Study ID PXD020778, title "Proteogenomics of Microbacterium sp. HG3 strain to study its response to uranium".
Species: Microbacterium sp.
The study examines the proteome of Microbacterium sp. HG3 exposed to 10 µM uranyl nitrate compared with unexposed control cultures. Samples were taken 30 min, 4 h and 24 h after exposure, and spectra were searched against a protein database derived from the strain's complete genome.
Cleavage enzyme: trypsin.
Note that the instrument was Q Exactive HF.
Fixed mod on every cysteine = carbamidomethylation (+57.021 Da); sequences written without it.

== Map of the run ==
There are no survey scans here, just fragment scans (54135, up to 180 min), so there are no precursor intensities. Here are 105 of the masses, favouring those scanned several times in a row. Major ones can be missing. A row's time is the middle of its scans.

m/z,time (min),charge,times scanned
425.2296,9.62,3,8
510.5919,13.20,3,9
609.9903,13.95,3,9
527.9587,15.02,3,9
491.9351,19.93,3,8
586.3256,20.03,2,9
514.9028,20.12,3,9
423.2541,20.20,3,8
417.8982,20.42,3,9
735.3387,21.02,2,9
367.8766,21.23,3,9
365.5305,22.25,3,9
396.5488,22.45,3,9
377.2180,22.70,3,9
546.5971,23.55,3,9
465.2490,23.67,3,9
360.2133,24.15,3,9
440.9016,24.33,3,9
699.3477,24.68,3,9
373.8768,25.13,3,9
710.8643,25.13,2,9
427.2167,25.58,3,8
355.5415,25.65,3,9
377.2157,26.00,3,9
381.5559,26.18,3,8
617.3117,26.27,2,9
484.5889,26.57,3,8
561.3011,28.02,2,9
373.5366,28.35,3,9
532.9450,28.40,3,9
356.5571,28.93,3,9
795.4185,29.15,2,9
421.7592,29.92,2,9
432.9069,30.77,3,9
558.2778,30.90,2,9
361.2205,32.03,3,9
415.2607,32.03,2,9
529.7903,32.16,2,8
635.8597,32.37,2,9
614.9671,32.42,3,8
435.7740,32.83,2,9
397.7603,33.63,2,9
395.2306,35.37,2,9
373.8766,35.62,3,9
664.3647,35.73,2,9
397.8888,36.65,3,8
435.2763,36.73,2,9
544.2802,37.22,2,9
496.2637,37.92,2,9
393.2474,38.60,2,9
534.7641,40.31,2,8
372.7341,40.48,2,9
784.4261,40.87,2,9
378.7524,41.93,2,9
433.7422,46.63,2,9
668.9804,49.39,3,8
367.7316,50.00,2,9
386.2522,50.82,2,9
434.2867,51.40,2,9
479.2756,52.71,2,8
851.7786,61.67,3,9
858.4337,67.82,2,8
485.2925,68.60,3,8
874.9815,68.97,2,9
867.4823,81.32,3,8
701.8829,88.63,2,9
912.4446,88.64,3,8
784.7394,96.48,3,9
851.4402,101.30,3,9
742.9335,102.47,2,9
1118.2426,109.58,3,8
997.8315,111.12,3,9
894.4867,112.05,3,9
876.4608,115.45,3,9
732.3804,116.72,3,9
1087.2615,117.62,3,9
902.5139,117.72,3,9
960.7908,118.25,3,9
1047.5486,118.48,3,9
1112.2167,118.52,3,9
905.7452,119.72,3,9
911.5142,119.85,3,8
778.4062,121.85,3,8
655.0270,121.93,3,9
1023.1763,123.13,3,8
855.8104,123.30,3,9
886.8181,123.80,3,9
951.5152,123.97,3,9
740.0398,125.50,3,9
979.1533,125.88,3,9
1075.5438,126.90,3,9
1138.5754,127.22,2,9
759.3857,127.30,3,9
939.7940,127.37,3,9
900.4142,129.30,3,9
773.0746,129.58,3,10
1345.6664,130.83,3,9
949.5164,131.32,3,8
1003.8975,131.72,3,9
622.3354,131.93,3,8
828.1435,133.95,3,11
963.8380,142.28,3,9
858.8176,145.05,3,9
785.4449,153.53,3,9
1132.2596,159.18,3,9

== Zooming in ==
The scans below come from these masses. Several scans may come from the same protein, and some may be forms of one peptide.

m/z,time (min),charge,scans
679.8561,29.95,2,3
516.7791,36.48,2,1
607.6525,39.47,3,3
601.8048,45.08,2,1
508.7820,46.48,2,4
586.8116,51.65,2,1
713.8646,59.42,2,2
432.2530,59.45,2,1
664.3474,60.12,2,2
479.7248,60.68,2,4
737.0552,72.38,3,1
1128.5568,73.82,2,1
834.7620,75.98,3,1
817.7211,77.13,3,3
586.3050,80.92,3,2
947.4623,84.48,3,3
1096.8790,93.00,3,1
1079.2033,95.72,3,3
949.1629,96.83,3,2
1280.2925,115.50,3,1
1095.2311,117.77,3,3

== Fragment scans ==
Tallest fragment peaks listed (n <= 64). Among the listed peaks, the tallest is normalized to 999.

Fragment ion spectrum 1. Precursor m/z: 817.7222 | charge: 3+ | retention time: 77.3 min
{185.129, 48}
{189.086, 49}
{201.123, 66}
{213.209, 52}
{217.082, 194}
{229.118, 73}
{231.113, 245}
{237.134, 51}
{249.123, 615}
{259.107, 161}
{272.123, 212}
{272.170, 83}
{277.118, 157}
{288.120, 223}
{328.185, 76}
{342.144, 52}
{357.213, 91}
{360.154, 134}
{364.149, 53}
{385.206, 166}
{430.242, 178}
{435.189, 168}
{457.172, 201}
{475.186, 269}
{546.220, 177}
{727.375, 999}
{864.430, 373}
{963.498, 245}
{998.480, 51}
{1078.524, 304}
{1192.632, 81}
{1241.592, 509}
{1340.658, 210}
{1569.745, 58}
Peptide call: EFTDAYGVDIVYDVHPAEGTPR
Assignment confidence: 90%
Other possibilities: none
Matched peaks: y2+ at 272.170 | y4+ at 430.242 | y7+ at 727.375 | y8+ at 864.430 | y9+ at 963.498 | y10+ at 1078.524 | y11+ at 1241.592 | y12+ at 1340.658 | b2+ at 277.118 | b2-H2O+ at 259.107 | b3-H2O+ at 360.154 | b4-H2O+ at 475.186 | b5-H2O+ at 546.220 | a2+ at 249.123 | internal TD-CO at 189.086 | internal DI-CO at 201.123 | internal TD at 217.082 | internal DI at 229.118 | internal VH at 237.134 | internal GVD at 272.123 | internal TDA at 288.120 | internal VDI at 328.185 | internal FTD at 364.149 | internal GVDI at 385.206 | internal FTDA at 435.189

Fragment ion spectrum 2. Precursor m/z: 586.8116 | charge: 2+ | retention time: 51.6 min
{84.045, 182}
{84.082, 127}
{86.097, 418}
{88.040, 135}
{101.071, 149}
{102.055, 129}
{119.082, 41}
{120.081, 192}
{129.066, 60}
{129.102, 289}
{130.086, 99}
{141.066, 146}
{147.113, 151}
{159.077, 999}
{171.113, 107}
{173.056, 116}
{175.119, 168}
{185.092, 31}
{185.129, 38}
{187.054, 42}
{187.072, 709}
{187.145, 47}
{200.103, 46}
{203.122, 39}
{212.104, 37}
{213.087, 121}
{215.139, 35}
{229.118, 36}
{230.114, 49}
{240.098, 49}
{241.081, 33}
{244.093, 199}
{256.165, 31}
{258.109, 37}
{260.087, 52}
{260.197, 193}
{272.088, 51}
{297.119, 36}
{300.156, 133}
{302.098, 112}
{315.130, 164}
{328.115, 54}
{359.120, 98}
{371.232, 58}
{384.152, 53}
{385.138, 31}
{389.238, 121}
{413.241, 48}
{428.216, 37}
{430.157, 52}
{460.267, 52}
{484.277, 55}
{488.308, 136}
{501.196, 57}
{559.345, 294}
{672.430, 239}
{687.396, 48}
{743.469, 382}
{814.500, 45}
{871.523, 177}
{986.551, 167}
Peptide call: DADGAAIAVEIK
Assignment confidence: 99%
Other possibilities: none
Matched peaks: y1+ at 147.113 | y2+ at 260.197 | y3+ at 389.238 | y4+ at 488.308 | y5+ at 559.345 | y6+ at 672.430 | y7+ at 743.469 | y8+ at 814.500 | y9+ at 871.523 | y10+ at 986.551 | b2+ at 187.072 | b3+ at 302.098 | b4+ at 359.120 | b5+ at 430.157 | b6+ at 501.196 | y1-H2O+ at 129.102 | y1-NH3+ at 130.086 | y3-H2O+ at 371.232 | a1+ at 88.040 | a2+ at 159.077 | internal GA-CO at 101.071 | internal GA at 129.066 | internal AV at 171.113 | internal DG at 173.056 | internal AI at 185.129 | internal GAA at 200.103 | internal VE at 229.118 | internal ADG at 244.093 | internal AAI at 256.165 | internal AVE at 300.156 | internal ADGA at 315.130 | internal IAVE at 413.241 | immonium E-H2O at 84.045 | immonium K-NH3 at 84.082 | immonium L/I at 86.097 | immonium E at 102.055

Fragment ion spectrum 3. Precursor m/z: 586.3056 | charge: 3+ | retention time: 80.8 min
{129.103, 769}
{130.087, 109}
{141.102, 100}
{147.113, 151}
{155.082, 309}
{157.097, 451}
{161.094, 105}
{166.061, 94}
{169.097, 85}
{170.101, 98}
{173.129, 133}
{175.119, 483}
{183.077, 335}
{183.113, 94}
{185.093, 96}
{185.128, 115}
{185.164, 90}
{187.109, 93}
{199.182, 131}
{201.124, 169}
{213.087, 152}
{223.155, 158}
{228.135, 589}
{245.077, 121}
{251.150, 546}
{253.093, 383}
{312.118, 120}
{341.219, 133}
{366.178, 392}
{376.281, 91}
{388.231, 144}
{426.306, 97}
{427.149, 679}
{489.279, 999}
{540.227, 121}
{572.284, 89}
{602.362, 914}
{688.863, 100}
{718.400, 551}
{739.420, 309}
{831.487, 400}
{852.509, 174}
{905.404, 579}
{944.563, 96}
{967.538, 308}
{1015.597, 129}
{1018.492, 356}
Peptide call: (-17.03)-QAEDLLHDIHITVNR
Assignment confidence: 99%
Other possibilities: none
Matched peaks: y1+ at 175.119 | y3+ at 388.231 | y4+ at 489.279 | y5+ at 602.362 | y6+ at 739.420 | y7+ at 852.509 | y8+ at 967.538 | b2+ at 183.077 | b3+ at 312.118 | b4+ at 427.149 | b5+ at 540.227 | b8+ at 905.404 | b9+ at 1018.492 | a2+ at 155.082 | internal TV-CO at 173.129 | internal TV-H2O at 183.113 | internal TV at 201.124 | internal LH-CO at 223.155 | internal ED at 245.077 | internal LH at 251.150 | internal HD at 253.093 | internal LHD at 366.178

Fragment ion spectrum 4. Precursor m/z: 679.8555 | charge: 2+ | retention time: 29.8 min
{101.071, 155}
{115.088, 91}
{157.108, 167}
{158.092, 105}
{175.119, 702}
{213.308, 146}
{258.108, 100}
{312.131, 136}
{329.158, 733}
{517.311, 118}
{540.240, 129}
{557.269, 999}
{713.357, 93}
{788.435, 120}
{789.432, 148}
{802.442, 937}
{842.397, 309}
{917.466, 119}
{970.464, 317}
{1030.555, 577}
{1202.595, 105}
Peptide call: RGDIDGVEQLTR
Assignment confidence: 99%
Other possibilities: none
Matched peaks: y1+ at 175.119 | y4+ at 517.311 | y7+ at 802.442 | y8+ at 917.466 | y9+ at 1030.555 | y11+ at 1202.595 | b3+ at 329.158 | b5+ at 557.269 | b7+ at 713.357 | b8+ at 842.397 | b9+ at 970.464 | y1-H2O+ at 157.108 | y1-NH3+ at 158.092 | b3-NH3+ at 312.131 | b5-NH3+ at 540.240 | internal EQ at 258.108 | immonium Q at 101.071

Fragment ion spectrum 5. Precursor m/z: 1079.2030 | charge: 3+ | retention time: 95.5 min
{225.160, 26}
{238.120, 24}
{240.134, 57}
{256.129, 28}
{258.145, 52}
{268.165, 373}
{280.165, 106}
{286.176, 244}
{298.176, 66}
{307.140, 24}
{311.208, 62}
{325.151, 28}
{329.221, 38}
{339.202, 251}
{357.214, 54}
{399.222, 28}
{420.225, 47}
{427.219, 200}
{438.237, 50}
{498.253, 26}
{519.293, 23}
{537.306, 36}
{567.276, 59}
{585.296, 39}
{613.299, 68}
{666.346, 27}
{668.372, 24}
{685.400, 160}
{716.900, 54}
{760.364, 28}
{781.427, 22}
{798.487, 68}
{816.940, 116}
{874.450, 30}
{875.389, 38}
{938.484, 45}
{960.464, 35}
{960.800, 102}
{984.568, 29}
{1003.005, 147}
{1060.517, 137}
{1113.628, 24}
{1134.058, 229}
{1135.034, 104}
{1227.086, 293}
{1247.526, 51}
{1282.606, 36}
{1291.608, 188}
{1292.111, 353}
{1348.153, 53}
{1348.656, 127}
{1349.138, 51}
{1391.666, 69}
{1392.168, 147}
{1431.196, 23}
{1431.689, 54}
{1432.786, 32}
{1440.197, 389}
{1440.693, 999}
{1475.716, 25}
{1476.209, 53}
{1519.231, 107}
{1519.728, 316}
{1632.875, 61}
Peptide call: VVSAPSLEWFDEQDAEYRESVLPAAVTAR
Assignment confidence: 99%
Other possibilities: none
Matched peaks: y7+ at 685.400 | y8+ at 798.487 | y11+ at 1113.628 | y13+ at 1432.786 | y13++ at 716.900 | y14++ at 781.427 | y15+ at 1632.875 | y15++ at 816.940 | y16++ at 874.450 | y17++ at 938.484 | y18++ at 1003.005 | y19++ at 1060.517 | y20++ at 1134.058 | y21++ at 1227.086 | y22++ at 1291.608 | y23++ at 1348.153 | y24++ at 1391.666 | y25++ at 1440.197 | y26++ at 1475.716 | y27++ at 1519.231 | b3+ at 286.176 | b4+ at 357.214 | y7-NH3+ at 668.372 | y22-H2O++ at 1282.606 | y25-H2O++ at 1431.196 | y25-NH3++ at 1431.689 | b3-H2O+ at 268.165 | b4-H2O+ at 339.202 | a4+ at 329.221 | internal SAP-H2O at 238.120 | internal PAA at 240.134 | internal SAP at 256.129 | internal VSA at 258.145 | internal PSL-H2O at 280.165 | internal PSL at 298.176 | internal PSLE at 427.219 | internal PSLEW at 613.299 | internal PSLEWF at 760.364 | y22++ iso1 at 1292.111 | y23++ iso1 at 1348.656 | y24++ iso1 at 1392.168 | y25++ iso1 at 1440.693 | y26++ iso1 at 1476.209 | y27++ iso1 at 1519.728

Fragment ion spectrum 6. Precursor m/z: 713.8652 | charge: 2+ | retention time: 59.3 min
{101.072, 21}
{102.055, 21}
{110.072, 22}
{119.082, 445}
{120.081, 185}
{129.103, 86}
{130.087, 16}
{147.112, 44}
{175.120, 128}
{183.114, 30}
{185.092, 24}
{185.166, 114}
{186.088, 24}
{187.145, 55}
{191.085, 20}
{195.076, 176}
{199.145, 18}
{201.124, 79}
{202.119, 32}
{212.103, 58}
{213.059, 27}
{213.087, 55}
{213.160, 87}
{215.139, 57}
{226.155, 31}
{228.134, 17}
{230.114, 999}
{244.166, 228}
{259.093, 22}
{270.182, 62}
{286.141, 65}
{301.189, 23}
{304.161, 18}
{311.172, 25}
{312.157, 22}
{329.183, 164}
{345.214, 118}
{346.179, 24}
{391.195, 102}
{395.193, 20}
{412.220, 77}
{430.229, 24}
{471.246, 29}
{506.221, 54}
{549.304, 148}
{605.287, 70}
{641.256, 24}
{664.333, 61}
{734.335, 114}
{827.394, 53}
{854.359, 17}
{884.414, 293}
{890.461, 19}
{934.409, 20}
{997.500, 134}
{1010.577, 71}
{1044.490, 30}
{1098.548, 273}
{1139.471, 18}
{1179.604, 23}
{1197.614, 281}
Peptide call: TQVTLGYDGFTPK
Assignment confidence: 99%
Other possibilities: none
Matched peaks: y1+ at 147.112 | y2+ at 244.166 | y3+ at 345.214 | y5+ at 549.304 | y6+ at 664.333 | y7+ at 827.394 | y8+ at 884.414 | y9+ at 997.500 | y10+ at 1098.548 | y11+ at 1197.614 | b2+ at 230.114 | b3+ at 329.183 | b4+ at 430.229 | y1-H2O+ at 129.103 | y1-NH3+ at 130.087 | y2-H2O+ at 226.155 | y11-H2O+ at 1179.604 | b2-H2O+ at 212.103 | b2-NH3+ at 213.087 | b3-H2O+ at 311.172 | b3-NH3+ at 312.157 | b4-H2O+ at 412.220 | a2+ at 202.119 | a3+ at 301.189 | internal VT-H2O at 183.114 | internal TL-CO at 187.145 | internal VT at 201.124 | internal TL at 215.139 | internal QV at 228.134 | immonium Q at 101.072 | immonium F at 120.081

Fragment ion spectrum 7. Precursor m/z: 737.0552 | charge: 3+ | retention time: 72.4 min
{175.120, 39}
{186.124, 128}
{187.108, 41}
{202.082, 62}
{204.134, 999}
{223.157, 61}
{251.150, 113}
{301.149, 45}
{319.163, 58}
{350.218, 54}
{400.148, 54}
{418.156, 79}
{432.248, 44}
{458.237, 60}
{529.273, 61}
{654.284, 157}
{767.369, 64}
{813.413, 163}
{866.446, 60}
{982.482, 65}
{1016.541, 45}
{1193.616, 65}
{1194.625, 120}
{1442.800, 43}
Peptide call: SGGTDVHLVLVDLRDAEIDGK
Assignment confidence: 90%
Other possibilities: none
Matched peaks: y2+ at 204.134 | y3+ at 319.163 | y4+ at 432.248 | y9+ at 1016.541 | y13+ at 1442.800 | b3+ at 202.082 | b5+ at 418.156 | b7+ at 654.284 | b8+ at 767.369 | b9+ at 866.446 | b12+ at 1193.616 | y2-H2O+ at 186.124 | y2-NH3+ at 187.108 | y3-H2O+ at 301.149 | b5-H2O+ at 400.148 | internal HL-CO at 223.157 | internal HL at 251.150 | internal VHL at 350.218

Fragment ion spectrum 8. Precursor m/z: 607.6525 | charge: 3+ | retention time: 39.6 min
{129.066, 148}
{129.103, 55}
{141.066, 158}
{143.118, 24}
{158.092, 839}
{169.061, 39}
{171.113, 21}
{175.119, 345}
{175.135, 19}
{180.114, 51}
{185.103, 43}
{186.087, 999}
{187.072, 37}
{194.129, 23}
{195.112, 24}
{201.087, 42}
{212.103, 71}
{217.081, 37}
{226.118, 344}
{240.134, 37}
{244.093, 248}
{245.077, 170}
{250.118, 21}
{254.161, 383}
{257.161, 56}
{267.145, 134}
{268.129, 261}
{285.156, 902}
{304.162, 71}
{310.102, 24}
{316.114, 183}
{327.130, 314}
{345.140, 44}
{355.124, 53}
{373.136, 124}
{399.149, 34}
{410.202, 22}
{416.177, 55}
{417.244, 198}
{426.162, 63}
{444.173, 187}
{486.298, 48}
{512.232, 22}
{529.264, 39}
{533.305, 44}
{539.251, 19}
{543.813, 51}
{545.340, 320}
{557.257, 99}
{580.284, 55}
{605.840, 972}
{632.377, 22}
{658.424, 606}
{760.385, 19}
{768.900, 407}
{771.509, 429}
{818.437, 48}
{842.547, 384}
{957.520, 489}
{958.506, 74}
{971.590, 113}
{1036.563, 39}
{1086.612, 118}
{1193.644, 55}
Peptide call: NAVPNDPRPPMVTSGLR
Assignment confidence: 90%
Other possibilities: none
Matched peaks: y1+ at 175.119 | y5+ at 533.305 | y6+ at 632.377 | y9+ at 957.520 | y11++ at 605.840 | y14++ at 768.900 | y15++ at 818.437 | b2+ at 186.087 | b3+ at 285.156 | y11-NH3+ at 1193.644 | y14-NH3++ at 760.385 | b2-NH3+ at 169.061 | b3-H2O+ at 267.145 | b3-NH3+ at 268.129 | a2+ at 158.092 | a3+ at 257.161 | internal AV-CO at 143.118 | internal AV at 171.113 | internal PP at 195.112 | internal PN at 212.103 | internal PR at 254.161 | internal PND at 327.130 | internal PNDPR at 580.284

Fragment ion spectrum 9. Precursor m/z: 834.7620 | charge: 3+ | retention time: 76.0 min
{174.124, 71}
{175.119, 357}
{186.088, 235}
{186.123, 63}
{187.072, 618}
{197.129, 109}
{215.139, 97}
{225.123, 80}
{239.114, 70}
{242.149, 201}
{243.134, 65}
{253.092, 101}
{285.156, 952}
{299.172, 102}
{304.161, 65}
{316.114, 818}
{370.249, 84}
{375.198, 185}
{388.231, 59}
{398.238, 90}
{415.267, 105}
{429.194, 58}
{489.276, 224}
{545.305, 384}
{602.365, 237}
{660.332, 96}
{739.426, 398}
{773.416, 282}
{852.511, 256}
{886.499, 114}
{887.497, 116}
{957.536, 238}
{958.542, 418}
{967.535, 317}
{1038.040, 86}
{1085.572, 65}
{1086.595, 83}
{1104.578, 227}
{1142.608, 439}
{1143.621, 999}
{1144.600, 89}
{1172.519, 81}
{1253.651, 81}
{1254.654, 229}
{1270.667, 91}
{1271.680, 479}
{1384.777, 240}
Compared with scan 3, this peptide measures about 745.37 Da heavier. The peaks in common include scan 3's y1+, y3+, y4+, y5+, y6+, y7+ and y8+. Moved by the same mass: that scan's b4+ to 1172.519 (b11+ here).
Peptide call: DAEIDGKQAEDLLHDIHITVNR
Assignment confidence: 99%
Other possibilities: none
Matched peaks: y1+ at 175.119 | y3+ at 388.231 | y4+ at 489.276 | y5+ at 602.365 | y6+ at 739.426 | y7+ at 852.511 | y8+ at 967.535 | y9+ at 1104.578 | b2+ at 187.072 | b3+ at 316.114 | b4+ at 429.194 | b11+ at 1172.519 | y9-H2O+ at 1086.595 | y19-NH3++ at 1085.572
Likely also present: VGQLQGQALLDGLAER/2 at m/z 834.46, with b3+ at 285.156 | y2+ at 304.161 | y3+ at 375.198 | b4+ at 398.238 | y5+ at 545.305 | y6+ at 660.332 | y7+ at 773.416 | y8+ at 886.499 | y9+ at 957.536

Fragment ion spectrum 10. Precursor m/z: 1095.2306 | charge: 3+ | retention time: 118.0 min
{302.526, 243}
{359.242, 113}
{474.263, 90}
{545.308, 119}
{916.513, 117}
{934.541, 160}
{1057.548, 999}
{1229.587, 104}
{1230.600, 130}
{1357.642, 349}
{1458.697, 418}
Peptide call: GILHLIESAPAYGIYNLTGAGDPQTWADIAR
Assignment confidence: 90%
Other possibilities: none
Matched peaks: y3+ at 359.242 | y4+ at 474.263 | y5+ at 545.308 | y9+ at 1057.548 | y11+ at 1229.587 | y13+ at 1357.642 | y14+ at 1458.697 | b9+ at 934.541 | b9-H2O+ at 916.513 | y11+ iso1 at 1230.600

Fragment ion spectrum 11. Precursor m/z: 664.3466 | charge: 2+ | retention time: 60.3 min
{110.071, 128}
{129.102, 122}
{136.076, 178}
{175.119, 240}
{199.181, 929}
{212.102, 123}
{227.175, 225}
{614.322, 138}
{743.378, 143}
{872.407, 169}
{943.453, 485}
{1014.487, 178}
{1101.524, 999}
Peptide call: ILSAAEELYYR
Assignment confidence: 99%
Other possibilities: none
Matched peaks: y1+ at 175.119 | y4+ at 614.322 | y5+ at 743.378 | y6+ at 872.407 | y7+ at 943.453 | y8+ at 1014.487 | y9+ at 1101.524 | b2+ at 227.175 | a2+ at 199.181 | immonium Y at 136.076

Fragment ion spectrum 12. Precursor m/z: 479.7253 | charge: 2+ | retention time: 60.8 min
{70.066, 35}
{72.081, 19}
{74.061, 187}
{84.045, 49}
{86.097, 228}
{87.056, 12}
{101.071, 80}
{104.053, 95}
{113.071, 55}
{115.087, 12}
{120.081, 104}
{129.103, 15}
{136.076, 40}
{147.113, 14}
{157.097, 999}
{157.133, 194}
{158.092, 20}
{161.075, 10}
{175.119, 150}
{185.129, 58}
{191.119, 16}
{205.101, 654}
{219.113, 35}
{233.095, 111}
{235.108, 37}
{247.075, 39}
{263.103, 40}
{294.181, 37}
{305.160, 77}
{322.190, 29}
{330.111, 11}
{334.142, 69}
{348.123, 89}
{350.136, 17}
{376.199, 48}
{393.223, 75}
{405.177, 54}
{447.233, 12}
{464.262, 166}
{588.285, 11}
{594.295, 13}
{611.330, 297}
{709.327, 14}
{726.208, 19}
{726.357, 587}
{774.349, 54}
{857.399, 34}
Peptide call: TMDFAAFR
Assignment confidence: 99%
Other possibilities: none
Matched peaks: y1+ at 175.119 | y2+ at 322.190 | y3+ at 393.223 | y4+ at 464.262 | y5+ at 611.330 | y6+ at 726.357 | y7+ at 857.399 | b2+ at 233.095 | b3+ at 348.123 | y1-NH3+ at 158.092 | y2-NH3+ at 305.160 | y3-NH3+ at 376.199 | y4-NH3+ at 447.233 | y6-NH3+ at 709.327 | b3-H2O+ at 330.111 | a1+ at 74.061 | a2+ at 205.101 | internal FA-CO at 191.119 | internal FA at 219.113 | internal DF-CO at 235.108 | internal MD at 247.075 | internal DF at 263.103 | internal DFA at 334.142 | internal DFAA at 405.177 | immonium M at 104.053 | immonium F at 120.081

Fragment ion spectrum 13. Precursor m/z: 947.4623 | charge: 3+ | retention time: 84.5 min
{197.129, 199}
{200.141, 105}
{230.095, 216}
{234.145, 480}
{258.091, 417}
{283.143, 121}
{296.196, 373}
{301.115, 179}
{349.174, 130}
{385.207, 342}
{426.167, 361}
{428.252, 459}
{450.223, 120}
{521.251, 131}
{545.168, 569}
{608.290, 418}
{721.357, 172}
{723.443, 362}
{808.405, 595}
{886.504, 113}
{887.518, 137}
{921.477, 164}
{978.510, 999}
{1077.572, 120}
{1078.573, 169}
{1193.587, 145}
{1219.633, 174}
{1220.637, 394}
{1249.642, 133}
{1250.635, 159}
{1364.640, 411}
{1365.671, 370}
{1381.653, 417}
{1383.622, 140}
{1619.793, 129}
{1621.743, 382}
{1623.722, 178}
Peptide call: AKDIPVVYFDAPCDGDVGLSLSATDSK
Assignment confidence: 99%
Other possibilities: none
Matched peaks: y2+ at 234.145 | y3+ at 349.174 | y4+ at 450.223 | y5+ at 521.251 | y6+ at 608.290 | y8+ at 808.405 | y9+ at 921.477 | y10+ at 978.510 | y11+ at 1077.572 | y13+ at 1249.642 | y14+ at 1364.640 | y16+ at 1621.743 | b2+ at 200.141 | b4+ at 428.252 | b7+ at 723.443 | b8+ at 886.504 | b11+ at 1219.633 | internal PV at 197.129 | internal PC-CO at 230.095 | internal PC at 258.091 | internal PVV at 296.196 | internal DVGL at 385.207 | internal YFD at 426.167 | internal PCDGD at 545.168 | internal PVVYFD at 721.357 | y13+ iso1 at 1250.635

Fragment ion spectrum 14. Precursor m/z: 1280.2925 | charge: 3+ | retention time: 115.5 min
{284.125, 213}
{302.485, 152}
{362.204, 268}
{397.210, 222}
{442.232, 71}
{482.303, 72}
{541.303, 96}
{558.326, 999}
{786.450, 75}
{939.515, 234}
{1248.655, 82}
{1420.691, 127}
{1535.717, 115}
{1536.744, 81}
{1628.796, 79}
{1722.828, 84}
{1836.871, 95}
Peptide call: IPADLPDHIQHYIDGAFVDSVDGDTFDVLDPVTNK
Assignment confidence: 90%
Other possibilities: none
Matched peaks: y3+ at 362.204 | y5+ at 558.326 | y7+ at 786.450 | y11+ at 1248.655 | y13+ at 1420.691 | y14+ at 1535.717 | y17+ at 1836.871 | b4+ at 397.210 | b14+ at 1628.796 | y5-NH3+ at 541.303 | internal PAD at 284.125

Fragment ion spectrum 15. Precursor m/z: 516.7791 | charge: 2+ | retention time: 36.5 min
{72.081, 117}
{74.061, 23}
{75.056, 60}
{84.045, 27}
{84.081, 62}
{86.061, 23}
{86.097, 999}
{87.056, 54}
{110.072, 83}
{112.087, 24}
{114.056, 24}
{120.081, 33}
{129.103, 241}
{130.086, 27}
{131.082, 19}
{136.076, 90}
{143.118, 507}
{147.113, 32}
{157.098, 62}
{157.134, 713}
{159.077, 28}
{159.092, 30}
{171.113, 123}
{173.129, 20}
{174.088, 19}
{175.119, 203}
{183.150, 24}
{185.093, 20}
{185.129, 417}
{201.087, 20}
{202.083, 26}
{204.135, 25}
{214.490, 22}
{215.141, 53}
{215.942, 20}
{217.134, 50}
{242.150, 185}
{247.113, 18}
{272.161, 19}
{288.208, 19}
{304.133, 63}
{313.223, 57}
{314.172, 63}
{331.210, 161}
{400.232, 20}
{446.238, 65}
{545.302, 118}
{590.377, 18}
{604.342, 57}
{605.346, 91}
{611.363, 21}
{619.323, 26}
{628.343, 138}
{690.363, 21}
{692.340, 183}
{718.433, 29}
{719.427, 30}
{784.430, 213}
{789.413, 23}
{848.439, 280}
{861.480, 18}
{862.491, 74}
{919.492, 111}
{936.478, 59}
Peptide call: ALGVM(+15.99)VDGVR
Assignment confidence: 99%
Other possibilities: none
Matched peaks: y1+ at 175.119 | y3+ at 331.210 | y4+ at 446.238 | y5+ at 545.302 | y6+ at 692.340 | y8+ at 848.439 | b2+ at 185.129 | b3+ at 242.150 | y6-CH4SO+ at 628.343 | y8-CH4SO+ at 784.430 | a2+ at 157.134 | internal GV-CO at 129.103 | internal LG-CO at 143.118 | internal GV at 157.098 | internal LG at 171.113 | internal VM(+15.99) at 247.113 | internal GVM(+15.99) at 304.133 | immonium V at 72.081 | immonium L/I at 86.097 | immonium R-NH3 at 112.087

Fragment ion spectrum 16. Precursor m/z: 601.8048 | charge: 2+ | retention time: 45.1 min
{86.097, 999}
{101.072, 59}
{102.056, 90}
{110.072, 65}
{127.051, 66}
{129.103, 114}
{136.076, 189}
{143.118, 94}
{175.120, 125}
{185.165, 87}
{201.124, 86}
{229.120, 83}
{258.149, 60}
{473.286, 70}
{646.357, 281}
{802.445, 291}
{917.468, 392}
Against scan 4, this peptide measures about 156.10 Da lighter. Shared peaks include that scan's y1+, y7+ and y8+.
Peptide call: GDIDGVEQLTR
Assignment confidence: 90%
Other possibilities: none
Matched peaks: y1+ at 175.120 | y5+ at 646.357 | y7+ at 802.445 | y8+ at 917.468 | a3+ at 258.149 | internal DI-CO at 201.124 | internal DI at 229.120 | immonium L/I at 86.097 | immonium Q at 101.072 | immonium E at 102.056

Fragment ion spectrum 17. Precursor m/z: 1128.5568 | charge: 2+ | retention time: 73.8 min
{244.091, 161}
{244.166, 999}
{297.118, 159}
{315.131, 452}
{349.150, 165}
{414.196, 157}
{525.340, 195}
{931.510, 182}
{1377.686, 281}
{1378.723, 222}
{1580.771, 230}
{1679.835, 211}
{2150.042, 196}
Peptide call: ENAYVVMASSSSVYGANPALPK as its M+1 isotope
Assignment confidence: 50%
Other possibilities: ENAYVVMASSSSVYGAN(+0.98)PALPK (5%)
Matched peaks under the best match: y2+ at 244.166 | y5+ at 525.340 | y14+ at 1377.686 | b2+ at 244.091 | b3+ at 315.131 | b3-H2O+ at 297.118 | internal NAY at 349.150

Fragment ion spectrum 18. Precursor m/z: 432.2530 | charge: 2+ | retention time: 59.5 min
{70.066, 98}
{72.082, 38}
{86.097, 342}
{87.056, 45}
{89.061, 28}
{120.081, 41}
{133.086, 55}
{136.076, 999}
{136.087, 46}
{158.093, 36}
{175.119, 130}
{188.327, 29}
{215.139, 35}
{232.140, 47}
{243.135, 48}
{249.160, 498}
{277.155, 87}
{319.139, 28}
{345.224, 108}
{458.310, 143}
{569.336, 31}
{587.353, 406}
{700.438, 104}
Peptide call: YLELLGR
Assignment confidence: 99%
Other possibilities: none
Matched peaks: y1+ at 175.119 | y2+ at 232.140 | y3+ at 345.224 | y4+ at 458.310 | y5+ at 587.353 | y6+ at 700.438 | b2+ at 277.155 | y1-NH3+ at 158.093 | y5-H2O+ at 569.336 | a2+ at 249.160 | internal LE-CO at 215.139 | internal LE at 243.135 | immonium L/I at 86.097 | immonium Y at 136.076

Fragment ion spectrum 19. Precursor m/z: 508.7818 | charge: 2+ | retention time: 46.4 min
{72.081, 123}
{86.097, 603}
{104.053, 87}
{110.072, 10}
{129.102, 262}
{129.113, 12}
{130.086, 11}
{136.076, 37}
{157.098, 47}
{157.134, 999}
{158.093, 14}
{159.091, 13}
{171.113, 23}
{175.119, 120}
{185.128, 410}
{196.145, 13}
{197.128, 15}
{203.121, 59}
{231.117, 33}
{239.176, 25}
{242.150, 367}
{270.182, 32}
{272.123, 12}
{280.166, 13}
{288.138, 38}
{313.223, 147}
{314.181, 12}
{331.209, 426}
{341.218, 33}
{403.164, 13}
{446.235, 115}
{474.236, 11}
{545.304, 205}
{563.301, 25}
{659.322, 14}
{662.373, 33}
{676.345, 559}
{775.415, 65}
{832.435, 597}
Compared with scan 15, the neutral mass is about 15.99 Da lighter. The peaks in common include that scan's b2+, b3+, y1+, y3+, y4+ and y5+. Shifted by that mass: scan 15's y6+ to 676.345, y8+ to 832.435.
Peptide call: ALGVMVDGVR
Assignment confidence: 99%
Other possibilities: none
Matched peaks: y1+ at 175.119 | y3+ at 331.209 | y4+ at 446.235 | y5+ at 545.304 | y6+ at 676.345 | y7+ at 775.415 | y8+ at 832.435 | b2+ at 185.128 | b3+ at 242.150 | b4+ at 341.218 | y1-NH3+ at 158.093 | y3-NH3+ at 314.181 | y6-NH3+ at 659.322 | a2+ at 157.134 | a4+ at 313.223 | internal GV-CO at 129.102 | internal GV at 157.098 | internal LG at 171.113 | internal VM-CO at 203.121 | internal VM at 231.117 | internal LGV at 270.182 | internal VDG at 272.123 | internal GVM at 288.138 | internal MVDG at 403.164 | immonium V at 72.081 | immonium L/I at 86.097 | immonium M at 104.053 | immonium R at 129.113

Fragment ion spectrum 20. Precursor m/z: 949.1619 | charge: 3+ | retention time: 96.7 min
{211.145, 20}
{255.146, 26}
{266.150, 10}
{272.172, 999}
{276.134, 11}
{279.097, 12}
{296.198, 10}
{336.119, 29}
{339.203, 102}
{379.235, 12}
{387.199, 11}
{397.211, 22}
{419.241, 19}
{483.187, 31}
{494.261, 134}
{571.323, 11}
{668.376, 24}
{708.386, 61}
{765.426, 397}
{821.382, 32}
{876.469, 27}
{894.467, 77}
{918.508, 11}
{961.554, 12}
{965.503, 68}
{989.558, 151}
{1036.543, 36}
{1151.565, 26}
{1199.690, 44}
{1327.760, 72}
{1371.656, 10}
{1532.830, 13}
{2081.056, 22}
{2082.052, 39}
Peptide call: ATVWIHPAIPLQFGYDAAEPPAIDPR
Assignment confidence: 99%
Other possibilities: none
Matched peaks: y2+ at 272.172 | y3+ at 387.199 | y6+ at 668.376 | y7+ at 765.426 | y8+ at 894.467 | y9+ at 965.503 | y10+ at 1036.543 | y11+ at 1151.565 | y13+ at 1371.656 | b5+ at 571.323 | b6+ at 708.386 | b8+ at 876.469 | b9+ at 989.558 | b11+ at 1199.690 | b12+ at 1327.760 | b19+ at 2081.056 | y2-NH3+ at 255.146 | internal IP at 211.145 | internal PPA at 266.150 | internal QF at 276.134 | internal YD at 279.097 | internal GYD at 336.119 | internal PLQ at 339.203 | internal PAIP at 379.235 | internal PAID at 397.211 | internal IHPA at 419.241 | internal FGYD at 483.187 | internal PPAID at 494.261 | b19+ iso1 at 2082.052

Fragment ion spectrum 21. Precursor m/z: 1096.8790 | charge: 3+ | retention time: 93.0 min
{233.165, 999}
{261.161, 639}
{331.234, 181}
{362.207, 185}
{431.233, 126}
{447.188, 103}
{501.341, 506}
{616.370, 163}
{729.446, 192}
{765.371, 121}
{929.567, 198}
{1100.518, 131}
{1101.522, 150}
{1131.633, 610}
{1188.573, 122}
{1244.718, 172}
Peptide call: LFTSESVTEGHPDKICDQISDSILDGLIAK
Assignment confidence: 90%
Other possibilities: none
Matched peaks: y3+ at 331.234 | y5+ at 501.341 | y6+ at 616.370 | y7+ at 729.446 | y9+ at 929.567 | y11+ at 1131.633 | y12+ at 1244.718 | b2+ at 261.161 | b3+ at 362.207 | b11+ at 1188.573 | b4-H2O+ at 431.233 | a2+ at 233.165

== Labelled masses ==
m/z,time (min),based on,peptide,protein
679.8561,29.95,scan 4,RGDIDGVEQLTR,nucS
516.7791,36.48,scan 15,ALGVM(+15.99)VDGVR,-
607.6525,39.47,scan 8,NAVPNDPRPPMVTSGLR,Serine hydroxymethyltransferase (A0ACD4B882)
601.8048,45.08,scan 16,GDIDGVEQLTR,nucS
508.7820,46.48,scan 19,ALGVMVDGVR,-
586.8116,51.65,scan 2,DADGAAIAVEIK,nucS
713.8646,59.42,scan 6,TQVTLGYDGFTPK,metK
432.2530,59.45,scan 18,YLELLGR,nucS
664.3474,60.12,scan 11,ILSAAEELYYR,-
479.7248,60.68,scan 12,TMDFAAFR,Serine hydroxymethyltransferase (A0ACD4B882)
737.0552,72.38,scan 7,SGGTDVHLVLVDLRDAEIDGK,Serine hydroxymethyltransferase (A0ACD4B882)
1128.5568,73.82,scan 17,ENAYVVMASSSSVYGANPALPK as its M+1 isotope (uncertain),-
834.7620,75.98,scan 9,DAEIDGKQAEDLLHDIHITVNR,Serine hydroxymethyltransferase (A0ACD4B882)
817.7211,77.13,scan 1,EFTDAYGVDIVYDVHPAEGTPR,-
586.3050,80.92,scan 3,(-17.03)-QAEDLLHDIHITVNR,Serine hydroxymethyltransferase (A0ACD4B882)
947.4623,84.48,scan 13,AKDIPVVYFDAPCDGDVGLSLSATDSK,-
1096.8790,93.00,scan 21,LFTSESVTEGHPDKICDQISDSILDGLIAK,metK
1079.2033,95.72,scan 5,VVSAPSLEWFDEQDAEYRESVLPAAVTAR,-
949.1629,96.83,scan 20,ATVWIHPAIPLQFGYDAAEPPAIDPR,-
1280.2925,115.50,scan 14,IPADLPDHIQHYIDGAFVDSVDGDTFDVLDPVTNK,-
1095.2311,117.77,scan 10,GILHLIESAPAYGIYNLTGAGDPQTWADIAR,-

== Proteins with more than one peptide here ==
- Scans 2, 4, 16 and 18: 4 peptides of Endonuclease NucS (nucS, A0AAJ5VBD1, Microbacterium maritypicum). These scans cover residues 150-161 and 163-181 of its 231 residues.
- Scans 3, 7, 8, 9 and 12: 5 peptides of Serine hydroxymethyltransferase (NMQ05_05625, A0ACD4B882, Microbacterium maritypicum). These scans cover residues 183-190 and 317-369 of its 424 residues.
- Scans 6 and 21: 2 peptides of Methionine adenosyltransferase (metK, A0ACD4BAM5, Microbacterium maritypicum). These scans cover residues 6-35 and 178-190 of its 397 residues.